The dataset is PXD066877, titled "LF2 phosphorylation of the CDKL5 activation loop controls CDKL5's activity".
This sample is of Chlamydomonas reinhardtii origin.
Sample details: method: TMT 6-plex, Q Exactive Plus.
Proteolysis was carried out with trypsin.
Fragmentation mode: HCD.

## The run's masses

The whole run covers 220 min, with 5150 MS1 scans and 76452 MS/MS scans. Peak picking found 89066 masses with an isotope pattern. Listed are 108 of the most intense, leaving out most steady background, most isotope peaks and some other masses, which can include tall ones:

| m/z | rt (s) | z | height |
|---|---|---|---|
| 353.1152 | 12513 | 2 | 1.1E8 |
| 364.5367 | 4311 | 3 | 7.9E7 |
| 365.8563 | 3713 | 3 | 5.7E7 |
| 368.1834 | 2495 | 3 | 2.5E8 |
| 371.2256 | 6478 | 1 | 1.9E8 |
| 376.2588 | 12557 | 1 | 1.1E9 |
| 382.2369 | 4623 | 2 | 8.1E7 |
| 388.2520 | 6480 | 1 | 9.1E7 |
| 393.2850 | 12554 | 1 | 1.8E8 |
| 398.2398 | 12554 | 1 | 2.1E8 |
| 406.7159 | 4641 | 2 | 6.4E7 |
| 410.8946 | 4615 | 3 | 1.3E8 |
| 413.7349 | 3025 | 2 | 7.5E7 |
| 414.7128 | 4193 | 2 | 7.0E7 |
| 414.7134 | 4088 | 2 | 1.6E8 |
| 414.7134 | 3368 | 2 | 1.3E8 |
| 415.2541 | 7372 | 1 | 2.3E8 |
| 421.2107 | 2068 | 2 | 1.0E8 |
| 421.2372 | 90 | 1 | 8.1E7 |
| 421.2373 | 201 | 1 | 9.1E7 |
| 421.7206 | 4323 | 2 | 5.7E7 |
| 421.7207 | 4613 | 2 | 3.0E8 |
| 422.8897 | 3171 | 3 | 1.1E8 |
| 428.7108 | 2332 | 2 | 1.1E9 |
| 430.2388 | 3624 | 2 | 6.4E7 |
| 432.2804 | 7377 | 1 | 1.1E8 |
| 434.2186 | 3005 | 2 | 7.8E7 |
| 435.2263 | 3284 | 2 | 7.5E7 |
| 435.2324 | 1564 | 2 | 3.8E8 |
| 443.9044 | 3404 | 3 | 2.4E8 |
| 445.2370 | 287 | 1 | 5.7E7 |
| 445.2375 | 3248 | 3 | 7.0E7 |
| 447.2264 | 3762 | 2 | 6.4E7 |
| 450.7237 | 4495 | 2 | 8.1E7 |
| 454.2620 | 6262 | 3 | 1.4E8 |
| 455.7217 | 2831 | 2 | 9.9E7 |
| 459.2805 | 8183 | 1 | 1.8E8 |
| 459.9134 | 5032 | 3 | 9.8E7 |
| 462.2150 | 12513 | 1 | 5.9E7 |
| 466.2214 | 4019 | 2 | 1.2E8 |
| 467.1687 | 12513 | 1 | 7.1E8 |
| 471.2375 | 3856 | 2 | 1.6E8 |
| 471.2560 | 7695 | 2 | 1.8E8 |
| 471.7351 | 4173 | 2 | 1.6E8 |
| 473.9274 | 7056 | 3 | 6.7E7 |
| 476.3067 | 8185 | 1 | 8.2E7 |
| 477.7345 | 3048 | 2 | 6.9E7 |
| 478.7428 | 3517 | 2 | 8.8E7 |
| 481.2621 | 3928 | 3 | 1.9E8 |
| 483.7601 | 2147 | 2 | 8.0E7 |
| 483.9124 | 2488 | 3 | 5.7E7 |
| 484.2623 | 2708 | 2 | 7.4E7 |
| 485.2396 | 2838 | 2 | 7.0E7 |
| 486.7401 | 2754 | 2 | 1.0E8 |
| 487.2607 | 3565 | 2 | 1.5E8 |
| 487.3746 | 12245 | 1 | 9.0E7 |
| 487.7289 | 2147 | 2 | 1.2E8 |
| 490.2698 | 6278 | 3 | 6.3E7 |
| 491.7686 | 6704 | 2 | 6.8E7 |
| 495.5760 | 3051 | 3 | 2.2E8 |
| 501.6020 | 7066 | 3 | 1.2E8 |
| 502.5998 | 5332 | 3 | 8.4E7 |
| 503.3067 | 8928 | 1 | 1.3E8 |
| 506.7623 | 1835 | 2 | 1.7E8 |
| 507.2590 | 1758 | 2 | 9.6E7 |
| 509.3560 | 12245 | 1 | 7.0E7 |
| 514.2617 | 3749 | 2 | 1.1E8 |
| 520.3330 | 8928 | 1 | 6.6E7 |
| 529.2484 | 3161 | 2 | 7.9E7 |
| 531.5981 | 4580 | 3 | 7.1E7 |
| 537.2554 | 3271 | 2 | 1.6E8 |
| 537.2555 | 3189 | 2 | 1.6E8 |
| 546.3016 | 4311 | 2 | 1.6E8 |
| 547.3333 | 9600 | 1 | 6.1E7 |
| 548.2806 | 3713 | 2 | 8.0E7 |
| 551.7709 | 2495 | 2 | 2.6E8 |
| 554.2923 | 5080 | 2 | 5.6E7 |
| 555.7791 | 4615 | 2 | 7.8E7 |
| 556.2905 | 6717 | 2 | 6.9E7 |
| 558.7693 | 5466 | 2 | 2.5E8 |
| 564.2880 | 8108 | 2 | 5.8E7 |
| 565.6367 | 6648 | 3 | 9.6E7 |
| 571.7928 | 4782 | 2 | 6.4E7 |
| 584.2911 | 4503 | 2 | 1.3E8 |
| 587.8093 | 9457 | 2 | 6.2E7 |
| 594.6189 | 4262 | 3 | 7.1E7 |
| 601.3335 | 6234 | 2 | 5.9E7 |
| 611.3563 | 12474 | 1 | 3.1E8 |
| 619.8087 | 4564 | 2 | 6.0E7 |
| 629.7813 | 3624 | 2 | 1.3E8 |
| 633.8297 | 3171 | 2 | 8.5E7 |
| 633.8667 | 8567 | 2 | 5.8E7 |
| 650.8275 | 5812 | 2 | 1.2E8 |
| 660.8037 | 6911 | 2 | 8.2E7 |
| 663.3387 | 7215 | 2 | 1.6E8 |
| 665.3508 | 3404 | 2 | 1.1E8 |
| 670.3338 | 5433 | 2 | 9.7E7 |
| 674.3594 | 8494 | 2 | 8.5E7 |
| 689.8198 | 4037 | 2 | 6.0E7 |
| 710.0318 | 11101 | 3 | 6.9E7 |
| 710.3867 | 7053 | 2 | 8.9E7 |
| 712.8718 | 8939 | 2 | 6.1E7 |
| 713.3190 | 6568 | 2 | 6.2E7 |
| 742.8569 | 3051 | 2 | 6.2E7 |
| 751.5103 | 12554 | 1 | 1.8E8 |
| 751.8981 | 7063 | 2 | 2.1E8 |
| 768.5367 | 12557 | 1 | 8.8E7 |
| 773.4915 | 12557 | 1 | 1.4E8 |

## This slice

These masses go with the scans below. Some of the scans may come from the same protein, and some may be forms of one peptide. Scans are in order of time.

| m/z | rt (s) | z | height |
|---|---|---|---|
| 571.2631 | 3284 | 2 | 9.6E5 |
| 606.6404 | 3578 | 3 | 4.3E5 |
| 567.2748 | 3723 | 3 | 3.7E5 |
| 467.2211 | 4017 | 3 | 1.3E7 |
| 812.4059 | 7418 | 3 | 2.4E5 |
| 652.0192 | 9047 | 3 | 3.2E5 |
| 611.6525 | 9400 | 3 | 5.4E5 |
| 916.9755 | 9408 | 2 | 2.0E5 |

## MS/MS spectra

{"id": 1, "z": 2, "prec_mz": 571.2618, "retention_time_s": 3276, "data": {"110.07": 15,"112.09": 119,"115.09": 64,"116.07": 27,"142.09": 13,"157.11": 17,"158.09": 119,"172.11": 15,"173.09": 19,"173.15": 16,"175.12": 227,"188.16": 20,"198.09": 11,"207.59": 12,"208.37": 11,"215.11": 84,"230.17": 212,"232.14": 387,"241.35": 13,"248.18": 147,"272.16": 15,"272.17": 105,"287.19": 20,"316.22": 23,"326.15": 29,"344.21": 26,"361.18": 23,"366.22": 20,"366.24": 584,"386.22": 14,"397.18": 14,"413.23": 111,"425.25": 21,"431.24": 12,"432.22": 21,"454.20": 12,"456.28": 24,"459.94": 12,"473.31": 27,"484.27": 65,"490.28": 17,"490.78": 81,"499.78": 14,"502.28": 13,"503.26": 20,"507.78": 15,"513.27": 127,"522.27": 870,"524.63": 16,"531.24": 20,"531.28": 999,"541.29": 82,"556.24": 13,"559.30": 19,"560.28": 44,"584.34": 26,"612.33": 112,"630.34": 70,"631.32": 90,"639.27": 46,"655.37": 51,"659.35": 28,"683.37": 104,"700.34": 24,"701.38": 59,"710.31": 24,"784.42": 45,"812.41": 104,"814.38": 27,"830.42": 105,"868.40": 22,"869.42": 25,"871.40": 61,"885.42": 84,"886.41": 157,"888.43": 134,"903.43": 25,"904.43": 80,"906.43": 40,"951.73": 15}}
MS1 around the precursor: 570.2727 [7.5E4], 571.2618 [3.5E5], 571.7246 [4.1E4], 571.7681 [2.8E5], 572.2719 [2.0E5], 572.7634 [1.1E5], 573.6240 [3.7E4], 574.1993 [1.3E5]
Marked peaks: y1 +R 175.12 | y2 +G 232.14 | y3 +E 361.18 | y4 +A 432.22 | y5 +A 503.26 | y6 +G 560.28 | y7 +A 631.32 | b1 +[+229.1629]-G 287.19 | b2 +G 344.21 | b5 +S[+79.9663]AG 639.27 | b6 +A 710.31 | y1-H2O 157.11 | y1-NH3 158.09 | y2-NH3 215.11 | y8-H3PO4 700.34 | b3-H3PO4 413.23 | b4-H3PO4 484.27 | b5-H3PO4 541.29 | b6-H3PO4 612.33 | b7-H3PO4 683.37 | b8-H3PO4 812.41 | b9-H3PO4 869.42 | a2 316.22 | p-H3PO4 2+ 522.27 | R-NH3 immonium 112.09 | intact tag 230.17
Best candidate: [+229.1629]-GGS[+79.9663]AGAAEGR
Confidence: 0.99

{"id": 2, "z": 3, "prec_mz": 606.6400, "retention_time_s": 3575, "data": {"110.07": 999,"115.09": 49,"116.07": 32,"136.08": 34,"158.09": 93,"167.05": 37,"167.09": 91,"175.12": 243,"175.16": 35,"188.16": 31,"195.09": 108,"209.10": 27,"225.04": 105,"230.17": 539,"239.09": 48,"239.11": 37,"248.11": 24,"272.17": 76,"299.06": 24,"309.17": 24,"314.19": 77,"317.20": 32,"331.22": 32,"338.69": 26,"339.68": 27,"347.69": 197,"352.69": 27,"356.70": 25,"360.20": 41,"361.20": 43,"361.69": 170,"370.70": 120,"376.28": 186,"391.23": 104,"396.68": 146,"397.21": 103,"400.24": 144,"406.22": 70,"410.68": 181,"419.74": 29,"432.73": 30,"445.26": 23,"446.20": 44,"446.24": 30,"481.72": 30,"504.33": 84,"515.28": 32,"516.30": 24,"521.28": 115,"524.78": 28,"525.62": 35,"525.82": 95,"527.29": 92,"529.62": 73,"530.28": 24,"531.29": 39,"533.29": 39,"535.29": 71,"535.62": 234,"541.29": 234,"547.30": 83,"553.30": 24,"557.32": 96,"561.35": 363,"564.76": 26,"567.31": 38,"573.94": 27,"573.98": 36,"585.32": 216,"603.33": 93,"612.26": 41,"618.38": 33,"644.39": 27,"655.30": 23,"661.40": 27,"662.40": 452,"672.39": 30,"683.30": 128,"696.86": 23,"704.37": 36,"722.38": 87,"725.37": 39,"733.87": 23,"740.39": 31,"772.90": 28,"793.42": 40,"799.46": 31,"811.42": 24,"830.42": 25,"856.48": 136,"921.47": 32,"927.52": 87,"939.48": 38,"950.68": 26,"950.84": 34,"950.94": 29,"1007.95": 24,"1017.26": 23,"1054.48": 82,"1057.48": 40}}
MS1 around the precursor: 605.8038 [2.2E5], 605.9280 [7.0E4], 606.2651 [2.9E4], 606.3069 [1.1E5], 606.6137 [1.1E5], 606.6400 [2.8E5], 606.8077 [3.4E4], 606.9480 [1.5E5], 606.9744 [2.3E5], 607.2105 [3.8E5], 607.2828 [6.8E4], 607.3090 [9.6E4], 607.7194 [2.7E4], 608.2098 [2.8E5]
Marked peaks: y1 +K[+229.1629] 376.28 | y2 +Q 504.33 | y3 +G 561.35 | y4 +T 662.40 | y5 +H 799.46 | y5 2+ 400.24 | y6 +G 856.48 | y7 +A 927.52 | b1 +[+229.1629]-T 331.22 | b4 +S[+79.9663]GG 612.26 | b5 +A 683.30 | b6 2+ +H 410.68 | b7 2+ +A 446.20 | b8 2+ +A 481.72 | y4-H2O 644.39 | y5-H2O 2+ 391.23 | y6-H2O 2+ 419.74 | b5-H3PO4 585.32 | b6-H3PO4 722.38 | b6-H3PO4 2+ 361.69 | b7-H3PO4 793.42 | b7-H3PO4 2+ 397.21 | b8-H3PO4 2+ 432.73 | b9-H3PO4 921.47 | a5 655.30 | p-H3PO4 3+ 573.98 | GH-CO internal 167.09 | GH internal 195.09 | AH internal 209.10 | HT internal 239.11 | H immonium 110.07 | intact tag 230.17
Best candidate: [+229.1629]-TS[+79.9663]GGAHAAGHTGQK[+229.1629]
Confidence: 0.80
Close rivals: [+229.1629]-T[+79.9663]SGGAHAAGHTGQK[+229.1629] (0.20)
The doubt is over which residue is modified.

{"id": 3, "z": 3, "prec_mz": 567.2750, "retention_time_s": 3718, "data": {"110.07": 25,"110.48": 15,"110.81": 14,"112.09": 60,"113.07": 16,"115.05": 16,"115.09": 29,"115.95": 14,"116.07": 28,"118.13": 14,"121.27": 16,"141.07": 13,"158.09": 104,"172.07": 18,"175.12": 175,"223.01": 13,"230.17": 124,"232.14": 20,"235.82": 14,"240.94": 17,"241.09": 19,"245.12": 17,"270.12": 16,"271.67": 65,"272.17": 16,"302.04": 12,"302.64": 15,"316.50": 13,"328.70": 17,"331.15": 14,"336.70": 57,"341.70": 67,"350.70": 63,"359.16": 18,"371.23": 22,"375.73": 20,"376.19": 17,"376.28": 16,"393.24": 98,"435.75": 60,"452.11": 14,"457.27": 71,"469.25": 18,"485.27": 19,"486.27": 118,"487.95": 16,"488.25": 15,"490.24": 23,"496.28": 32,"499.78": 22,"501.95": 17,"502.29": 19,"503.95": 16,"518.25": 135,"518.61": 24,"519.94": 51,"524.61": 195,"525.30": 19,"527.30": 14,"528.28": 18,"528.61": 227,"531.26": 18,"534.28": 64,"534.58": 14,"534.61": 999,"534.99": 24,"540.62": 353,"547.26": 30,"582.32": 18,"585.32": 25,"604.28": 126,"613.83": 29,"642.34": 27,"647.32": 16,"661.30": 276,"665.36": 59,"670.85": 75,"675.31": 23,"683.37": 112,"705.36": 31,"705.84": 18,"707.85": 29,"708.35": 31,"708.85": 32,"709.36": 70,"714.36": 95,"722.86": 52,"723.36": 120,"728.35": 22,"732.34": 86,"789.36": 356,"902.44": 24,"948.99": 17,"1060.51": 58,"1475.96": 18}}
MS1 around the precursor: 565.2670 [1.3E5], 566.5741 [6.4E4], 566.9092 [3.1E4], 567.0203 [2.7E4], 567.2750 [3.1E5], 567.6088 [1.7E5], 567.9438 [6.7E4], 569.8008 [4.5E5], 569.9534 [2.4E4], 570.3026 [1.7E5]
Marked peaks: y1 +R 175.12 | y4 +GGS 376.19 | y6 +GG 490.24 | y7 +G 547.26 | y8 +G 604.28 | y8 2+ 302.64 | y9 +G 661.30 | y9 2+ 331.15 | y10 +A 732.34 | y11 +G 789.36 | y12 +I 902.44 | y14 +GT 1060.51 | y1-NH3 158.09 | y2-NH3 245.12 | y4-NH3 359.16 | b3-H3PO4 2+ 271.67 | b5-H3PO4 2+ 350.70 | b7-H3PO4 2+ 435.75 | b9-H3PO4 2+ 499.78 | b12-H3PO4 2+ 585.32 | b13-H3PO4 2+ 613.83 | b14-H3PO4 2+ 642.34 | b15-H3PO4 2+ 670.85 | b16-H3PO4 2+ 714.36 | p-H3PO4 3+ 534.61 | GG internal 115.05 | GGG internal 172.07 | R-NH3 immonium 112.09 | intact tag 230.17
Best candidate: [+229.1629]-S[+79.9663]SRGTIGAGGGGGGGSR
Confidence: 0.65
Close rivals: [+229.1629]-SS[+79.9663]RGTIGAGGGGGGGSR (0.30)
The doubt is over which residue is modified.

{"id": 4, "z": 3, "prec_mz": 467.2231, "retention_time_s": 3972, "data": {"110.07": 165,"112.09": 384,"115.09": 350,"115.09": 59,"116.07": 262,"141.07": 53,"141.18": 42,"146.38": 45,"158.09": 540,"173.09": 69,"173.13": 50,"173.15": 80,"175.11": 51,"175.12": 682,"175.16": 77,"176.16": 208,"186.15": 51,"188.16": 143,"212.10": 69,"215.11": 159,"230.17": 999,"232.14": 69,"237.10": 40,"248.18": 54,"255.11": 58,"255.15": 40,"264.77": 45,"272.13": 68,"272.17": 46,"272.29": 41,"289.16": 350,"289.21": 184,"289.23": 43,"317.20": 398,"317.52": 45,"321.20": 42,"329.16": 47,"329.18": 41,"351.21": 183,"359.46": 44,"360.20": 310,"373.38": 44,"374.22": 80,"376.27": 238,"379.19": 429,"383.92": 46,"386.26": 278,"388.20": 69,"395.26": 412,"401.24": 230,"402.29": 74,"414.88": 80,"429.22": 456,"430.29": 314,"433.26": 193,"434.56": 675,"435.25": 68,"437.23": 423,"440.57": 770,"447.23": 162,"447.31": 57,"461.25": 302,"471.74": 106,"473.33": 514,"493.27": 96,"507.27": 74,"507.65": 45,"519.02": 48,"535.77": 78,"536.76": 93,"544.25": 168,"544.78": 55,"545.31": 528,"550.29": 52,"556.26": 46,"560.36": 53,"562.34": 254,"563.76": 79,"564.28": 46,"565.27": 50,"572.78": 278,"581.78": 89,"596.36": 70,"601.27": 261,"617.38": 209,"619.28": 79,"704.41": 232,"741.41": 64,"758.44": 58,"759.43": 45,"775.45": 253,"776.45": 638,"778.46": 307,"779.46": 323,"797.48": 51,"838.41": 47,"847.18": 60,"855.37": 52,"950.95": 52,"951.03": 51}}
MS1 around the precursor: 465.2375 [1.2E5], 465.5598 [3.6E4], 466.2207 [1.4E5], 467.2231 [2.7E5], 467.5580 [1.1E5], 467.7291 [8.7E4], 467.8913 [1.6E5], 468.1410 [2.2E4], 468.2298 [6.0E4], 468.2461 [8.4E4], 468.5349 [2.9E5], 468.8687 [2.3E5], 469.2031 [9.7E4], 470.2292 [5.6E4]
Marked peaks: y1 +R 175.12 | y2 +G 232.14 | y3 +G 289.16 | y4 +A 360.20 | b1 +[+229.1629]-S 317.20 | b2 +L 430.29 | b3 +D 545.31 | b4 2+ +R 351.21 | b5 +G 758.44 | b6 2+ +D 437.23 | y1-NH3 158.09 | y2-NH3 215.11 | y3-NH3 272.13 | y5-H3PO4 429.22 | y6-H3PO4 544.25 | y7-H3PO4 601.27 | y8-H3PO4 2+ 379.19 | b5-NH3 741.41 | b7-H3PO4 2+ 471.74 | b8-H3PO4 2+ 507.27 | b9-H3PO4 2+ 535.77 | a1 289.21 | a2 402.29 | p-H3PO4 3+ 434.56 | DRG internal 329.16 | R-NH3 immonium 112.09 | intact tag 230.17
Best candidate: [+229.1629]-SLDRGDS[+79.9663]AGGR
Confidence: 0.99

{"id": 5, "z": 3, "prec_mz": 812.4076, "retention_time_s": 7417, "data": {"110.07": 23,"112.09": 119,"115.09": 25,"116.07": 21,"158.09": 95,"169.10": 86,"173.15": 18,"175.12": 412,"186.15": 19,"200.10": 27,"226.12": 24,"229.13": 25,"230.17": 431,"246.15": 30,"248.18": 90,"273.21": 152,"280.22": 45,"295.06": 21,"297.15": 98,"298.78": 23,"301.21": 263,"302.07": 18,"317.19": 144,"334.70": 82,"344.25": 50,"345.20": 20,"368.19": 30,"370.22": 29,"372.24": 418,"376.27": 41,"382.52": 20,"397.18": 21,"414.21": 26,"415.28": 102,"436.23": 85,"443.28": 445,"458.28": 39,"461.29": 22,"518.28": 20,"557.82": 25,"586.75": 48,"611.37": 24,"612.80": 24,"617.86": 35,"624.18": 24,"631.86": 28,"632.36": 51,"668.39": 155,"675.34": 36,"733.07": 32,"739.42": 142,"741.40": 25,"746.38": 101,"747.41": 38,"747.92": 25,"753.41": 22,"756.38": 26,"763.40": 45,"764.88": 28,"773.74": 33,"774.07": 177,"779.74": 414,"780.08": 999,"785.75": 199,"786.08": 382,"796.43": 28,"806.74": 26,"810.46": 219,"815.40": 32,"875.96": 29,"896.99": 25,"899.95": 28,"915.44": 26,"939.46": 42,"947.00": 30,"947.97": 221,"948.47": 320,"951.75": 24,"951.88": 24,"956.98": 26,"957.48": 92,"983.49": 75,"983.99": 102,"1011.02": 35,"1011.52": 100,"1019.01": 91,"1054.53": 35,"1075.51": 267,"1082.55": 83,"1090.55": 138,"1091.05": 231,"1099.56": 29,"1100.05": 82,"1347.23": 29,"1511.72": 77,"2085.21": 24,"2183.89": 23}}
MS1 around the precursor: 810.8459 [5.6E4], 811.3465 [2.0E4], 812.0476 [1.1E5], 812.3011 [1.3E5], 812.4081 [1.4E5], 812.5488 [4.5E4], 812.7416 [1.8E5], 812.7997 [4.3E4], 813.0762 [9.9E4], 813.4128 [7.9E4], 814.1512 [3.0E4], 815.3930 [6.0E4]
Marked peaks: y1 +R 175.12 | y2 +A 246.15 | y3 +A 317.19 | y7 675.34 | y8 +A 746.38 | b1 +[+229.1629]-A 301.21 | b2 +A 372.24 | b3 +A 443.28 | b5 +PA 611.37 | b6 +G 668.39 | b7 +A 739.42 | b8 +A 810.46 | b12 2+ 631.86 | y1-NH3 158.09 | y2-NH3 229.13 | y9-H3PO4 815.40 | y11-H3PO4 1075.51 | y20-H3PO4 2+ 947.97 | y21-H3PO4 2+ 983.49 | y22-H3PO4 2+ 1019.01 | b15-H3PO4 2+ 796.43 | b17-H2O 2+ 915.44 | b20-H3PO4 2+ 1011.02 | a1 273.21 | a2 344.25 | a3 415.28 | p-H3PO4 3+ 779.74 | AP internal 169.10 | AQ internal 200.10 | PAG internal 226.12 | PAQ internal 297.15 | APAQ internal 368.19 | R-NH3 immonium 112.09 | intact tag 230.17 | p-H3PO4 3+ isotope 780.08 | y20-H3PO4 2+ isotope 948.47 | y21-H3PO4 2+ isotope 983.99
Best candidate: [+229.1629]-AAAPAGAAPAQRPYS[+79.9663]ASAAEAAR
Confidence: 0.99

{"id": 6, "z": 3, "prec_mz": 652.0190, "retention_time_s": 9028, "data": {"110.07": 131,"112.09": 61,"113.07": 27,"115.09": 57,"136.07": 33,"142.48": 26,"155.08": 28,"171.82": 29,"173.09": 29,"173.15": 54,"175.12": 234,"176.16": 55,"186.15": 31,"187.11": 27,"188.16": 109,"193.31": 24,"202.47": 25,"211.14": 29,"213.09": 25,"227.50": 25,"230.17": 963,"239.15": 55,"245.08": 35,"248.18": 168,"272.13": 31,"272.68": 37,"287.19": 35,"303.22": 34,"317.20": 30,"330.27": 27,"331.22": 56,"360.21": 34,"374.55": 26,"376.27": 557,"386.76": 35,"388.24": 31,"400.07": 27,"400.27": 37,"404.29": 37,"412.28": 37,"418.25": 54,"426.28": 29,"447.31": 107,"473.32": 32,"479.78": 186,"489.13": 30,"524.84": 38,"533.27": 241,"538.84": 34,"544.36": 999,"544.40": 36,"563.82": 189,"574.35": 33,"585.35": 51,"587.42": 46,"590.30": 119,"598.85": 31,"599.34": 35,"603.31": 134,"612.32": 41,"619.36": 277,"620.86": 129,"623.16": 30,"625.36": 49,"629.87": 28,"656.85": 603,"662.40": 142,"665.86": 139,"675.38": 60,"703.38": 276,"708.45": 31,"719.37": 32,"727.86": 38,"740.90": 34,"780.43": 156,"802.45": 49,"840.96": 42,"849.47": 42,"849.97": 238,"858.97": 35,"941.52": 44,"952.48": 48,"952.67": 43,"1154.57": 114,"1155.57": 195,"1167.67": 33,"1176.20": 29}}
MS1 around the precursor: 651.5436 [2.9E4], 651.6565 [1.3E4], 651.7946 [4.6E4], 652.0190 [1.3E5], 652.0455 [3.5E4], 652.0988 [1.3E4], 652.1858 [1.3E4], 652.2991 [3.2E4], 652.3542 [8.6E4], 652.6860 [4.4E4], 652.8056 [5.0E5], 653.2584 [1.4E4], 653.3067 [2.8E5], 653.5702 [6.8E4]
Marked peaks: y1 +K[+229.1629] 376.27 | y2 +A 447.31 | y3 +P 544.36 | y3 2+ 272.68 | b1 +[+229.1629]-T 331.22 | b2 +S 418.25 | b3 +D 533.27 | b4 +G 590.30 | b5 +L 703.38 | b6 +V 802.45 | b7 2+ +R 479.78 | y11-H3PO4 2+ 662.40 | b7-NH3 941.52 | b9-H3PO4 2+ 563.82 | b10-H3PO4 2+ 599.34 | b11-H3PO4 2+ 656.85 | b13-H3PO4 2+ 740.90 | a1 303.22 | a5 675.38 | p-H3PO4 3+ 619.36 | DP internal 213.09 | GLVR internal 426.28 | R-NH3 immonium 112.09 | intact tag 230.17
Best candidate: [+229.1629]-TSDGLVRVS[+79.9663]ADPAK[+229.1629]
Confidence: 0.99

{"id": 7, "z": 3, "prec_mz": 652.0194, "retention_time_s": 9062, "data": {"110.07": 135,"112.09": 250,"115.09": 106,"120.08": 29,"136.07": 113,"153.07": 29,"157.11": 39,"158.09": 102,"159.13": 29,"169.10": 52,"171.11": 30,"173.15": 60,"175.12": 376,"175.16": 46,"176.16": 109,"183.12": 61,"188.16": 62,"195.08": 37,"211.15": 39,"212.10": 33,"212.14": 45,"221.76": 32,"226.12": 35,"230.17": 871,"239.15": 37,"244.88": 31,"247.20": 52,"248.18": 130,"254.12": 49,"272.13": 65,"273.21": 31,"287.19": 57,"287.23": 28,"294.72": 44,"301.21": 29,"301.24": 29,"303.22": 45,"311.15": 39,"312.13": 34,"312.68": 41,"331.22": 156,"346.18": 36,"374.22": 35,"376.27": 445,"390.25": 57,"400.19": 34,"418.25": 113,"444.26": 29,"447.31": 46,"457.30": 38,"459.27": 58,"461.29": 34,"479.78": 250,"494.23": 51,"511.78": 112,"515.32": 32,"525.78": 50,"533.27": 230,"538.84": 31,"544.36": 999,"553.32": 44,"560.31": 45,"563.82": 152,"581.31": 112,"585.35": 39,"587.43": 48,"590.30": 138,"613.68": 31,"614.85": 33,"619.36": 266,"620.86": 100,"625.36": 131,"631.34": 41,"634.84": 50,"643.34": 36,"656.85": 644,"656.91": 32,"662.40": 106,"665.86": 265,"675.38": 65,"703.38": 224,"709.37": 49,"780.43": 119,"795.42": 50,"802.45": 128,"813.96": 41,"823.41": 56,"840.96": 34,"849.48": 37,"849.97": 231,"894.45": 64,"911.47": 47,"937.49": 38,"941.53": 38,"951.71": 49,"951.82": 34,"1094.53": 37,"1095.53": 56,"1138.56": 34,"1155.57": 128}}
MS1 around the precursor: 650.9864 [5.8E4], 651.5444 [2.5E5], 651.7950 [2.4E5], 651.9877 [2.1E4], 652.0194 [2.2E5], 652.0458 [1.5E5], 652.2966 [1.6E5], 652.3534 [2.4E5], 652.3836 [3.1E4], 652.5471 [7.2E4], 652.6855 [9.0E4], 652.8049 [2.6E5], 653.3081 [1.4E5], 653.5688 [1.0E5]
The same precursor as scan 6. The peaks in common include that scan's b3, b4, b5, b6, b7 2+, y1, y2 and y3.
Marked peaks: y1 +K[+229.1629] 376.27 | y2 +A 447.31 | y3 +P 544.36 | b1 +[+229.1629]-T 331.22 | b2 +S 418.25 | b3 +D 533.27 | b4 +G 590.30 | b5 +L 703.38 | b6 +V 802.45 | b7 2+ +R 479.78 | y11-H3PO4 2+ 662.40 | b7-NH3 941.53 | b9-H3PO4 2+ 563.82 | b11-H3PO4 2+ 656.85 | a1 303.22 | a2 390.25 | a5 675.38 | p-H3PO4 3+ 619.36 | R-NH3 immonium 112.09 | intact tag 230.17
Best candidate: [+229.1629]-TSDGLVRVS[+79.9663]ADPAK[+229.1629]
Confidence: 0.99

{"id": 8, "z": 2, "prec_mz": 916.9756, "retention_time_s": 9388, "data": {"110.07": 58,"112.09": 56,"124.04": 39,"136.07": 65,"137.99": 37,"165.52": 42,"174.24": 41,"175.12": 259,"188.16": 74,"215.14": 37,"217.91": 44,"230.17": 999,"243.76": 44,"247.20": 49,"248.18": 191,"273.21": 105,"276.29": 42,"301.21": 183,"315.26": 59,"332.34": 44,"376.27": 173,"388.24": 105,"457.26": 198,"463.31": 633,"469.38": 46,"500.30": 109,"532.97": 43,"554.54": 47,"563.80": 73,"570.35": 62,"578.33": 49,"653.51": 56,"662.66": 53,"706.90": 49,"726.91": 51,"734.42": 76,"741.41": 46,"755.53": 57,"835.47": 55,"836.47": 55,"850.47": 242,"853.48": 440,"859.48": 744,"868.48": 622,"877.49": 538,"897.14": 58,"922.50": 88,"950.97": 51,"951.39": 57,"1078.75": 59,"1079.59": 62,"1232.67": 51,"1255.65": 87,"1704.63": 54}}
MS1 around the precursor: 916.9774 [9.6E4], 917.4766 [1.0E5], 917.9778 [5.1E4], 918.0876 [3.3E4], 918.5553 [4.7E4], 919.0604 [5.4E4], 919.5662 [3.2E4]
Marked peaks: y1 +K[+229.1629] 376.27 | y2 +S 463.31 | y3 +D 578.33 | y5 +GV 734.42 | y6 +T 835.47 | y7 +S 922.50 | b1 +[+229.1629]-A 301.21 | b2 +S 388.24 | b3-H3PO4 457.26 | b4-H3PO4 570.35 | a1 273.21 | intact tag 230.17 | y6 isotope 836.47
Best candidate: [+229.1629]-ASS[+79.9663]LSGVSTGVDSK[+229.1629]
Confidence: 0.80
Close rivals: [+229.1629]-ASSLS[+79.9663]GVSTGVDSK[+229.1629] (0.20)
The doubt is over which residue is modified.

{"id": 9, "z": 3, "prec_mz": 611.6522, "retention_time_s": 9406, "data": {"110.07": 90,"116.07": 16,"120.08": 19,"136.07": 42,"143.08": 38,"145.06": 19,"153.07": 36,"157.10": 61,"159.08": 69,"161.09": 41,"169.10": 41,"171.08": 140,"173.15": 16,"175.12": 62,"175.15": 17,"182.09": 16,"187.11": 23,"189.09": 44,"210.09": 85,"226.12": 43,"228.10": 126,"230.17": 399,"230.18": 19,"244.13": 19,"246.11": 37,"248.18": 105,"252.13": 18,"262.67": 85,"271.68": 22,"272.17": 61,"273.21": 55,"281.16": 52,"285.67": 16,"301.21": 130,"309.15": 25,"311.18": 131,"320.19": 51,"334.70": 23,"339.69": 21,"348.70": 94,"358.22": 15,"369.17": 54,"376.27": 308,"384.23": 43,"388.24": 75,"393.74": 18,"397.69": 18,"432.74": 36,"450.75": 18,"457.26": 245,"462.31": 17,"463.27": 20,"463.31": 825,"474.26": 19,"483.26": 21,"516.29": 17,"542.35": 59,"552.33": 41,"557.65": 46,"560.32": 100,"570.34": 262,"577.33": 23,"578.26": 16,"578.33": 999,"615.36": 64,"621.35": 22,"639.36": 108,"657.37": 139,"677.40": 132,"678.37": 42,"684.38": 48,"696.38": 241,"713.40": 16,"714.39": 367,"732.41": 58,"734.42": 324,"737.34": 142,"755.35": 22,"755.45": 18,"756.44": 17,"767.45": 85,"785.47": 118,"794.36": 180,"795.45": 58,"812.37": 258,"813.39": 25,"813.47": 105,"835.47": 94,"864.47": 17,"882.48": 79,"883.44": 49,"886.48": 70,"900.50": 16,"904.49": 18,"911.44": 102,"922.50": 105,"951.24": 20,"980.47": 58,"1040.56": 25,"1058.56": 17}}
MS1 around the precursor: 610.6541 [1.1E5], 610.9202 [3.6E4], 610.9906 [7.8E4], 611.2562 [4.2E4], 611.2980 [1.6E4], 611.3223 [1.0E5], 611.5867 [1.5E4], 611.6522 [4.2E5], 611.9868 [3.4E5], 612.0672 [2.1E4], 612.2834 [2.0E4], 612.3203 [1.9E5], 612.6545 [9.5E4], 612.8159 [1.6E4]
Marked peaks: y1 +K[+229.1629] 376.27 | y2 +S 463.31 | y3 +D 578.33 | y4 +V 677.40 | y5 +G 734.42 | y6 +T 835.47 | y7 +S 922.50 | b1 +[+229.1629]-A 301.21 | b2 +S 388.24 | b5 +S[+79.9663]LS 755.35 | b6 +G 812.37 | b7 +V 911.44 | y3-H2O 560.32 | y3-NH3 2+ 281.16 | y7-H2O 904.49 | b3-H3PO4 457.26 | b4-H3PO4 570.34 | b5-H3PO4 657.37 | b5-H2O 737.34 | b6-H3PO4 714.39 | b6-H2O 794.36 | b7-H3PO4 813.47 | b8-H3PO4 900.50 | b8-H2O 980.47 | b10-H3PO4 1058.56 | a1 273.21 | a7 883.44 | SG internal 145.06 | GV internal 157.10 | TG internal 159.08 | ST-CO internal 161.09 | VS-H2O internal 169.10 | ST-H2O internal 171.08 | VS internal 187.11 | ST internal 189.09 | SGV-H2O internal 226.12 | STG-H2O internal 228.10 | SGV internal 244.13 | STG internal 246.11 | intact tag 230.17
Best candidate: [+229.1629]-ASS[+79.9663]LSGVSTGVDSK[+229.1629]
Confidence: 0.98

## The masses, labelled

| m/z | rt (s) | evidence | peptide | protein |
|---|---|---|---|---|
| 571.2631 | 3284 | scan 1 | [+229.1629]-GGS[+79.9663]AGAAEGR | Uncharacterized protein (A0A2K3CQQ8) |
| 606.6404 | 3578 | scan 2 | [+229.1629]-TS[+79.9663]GGAHAAGHTGQK[+229.1629] (site uncertain) | PMA2 |
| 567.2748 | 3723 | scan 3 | [+229.1629]-S[+79.9663]SRGTIGAGGGGGGGSR (site uncertain) | Uncharacterized protein (A0A2K3E7R8) |
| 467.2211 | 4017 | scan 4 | [+229.1629]-SLDRGDS[+79.9663]AGGR | Uncharacterized protein (A0A2K3CQQ8) |
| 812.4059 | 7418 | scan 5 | [+229.1629]-AAAPAGAAPAQRPYS[+79.9663]ASAAEAAR | Uncharacterized protein (A0A2K3CQQ8) |
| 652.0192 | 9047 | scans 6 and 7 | [+229.1629]-TSDGLVRVS[+79.9663]ADPAK[+229.1629] | PMA2 |
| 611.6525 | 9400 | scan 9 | [+229.1629]-ASS[+79.9663]LSGVSTGVDSK[+229.1629] | Uncharacterized protein (A0A2K3E7R8) |
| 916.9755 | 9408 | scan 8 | [+229.1629]-ASS[+79.9663]LSGVSTGVDSK[+229.1629] (site uncertain) | Uncharacterized protein (A0A2K3E7R8) |

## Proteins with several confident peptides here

- Scans 1, 4 and 5: 3 peptides of Uncharacterized protein (CHLRE_17g727050v5, A0A2K3CQQ8). These scans cover residues 383-392, 519-529 and 697-719 of its 1306 residues.
- Scans 2, 6 and 7: 2 peptides of Plasma membrane ATPase (PMA2, Q93Z22). These scans cover residues 1033-1046 and 1063-1076 of its 1081 residues.
- Scans 3, 8 and 9: 2 peptides of Uncharacterized protein (CHLRE_01g046324v5, A0A2K3E7R8). These scans cover residues 193-209 and 850-863 of its 1108 residues.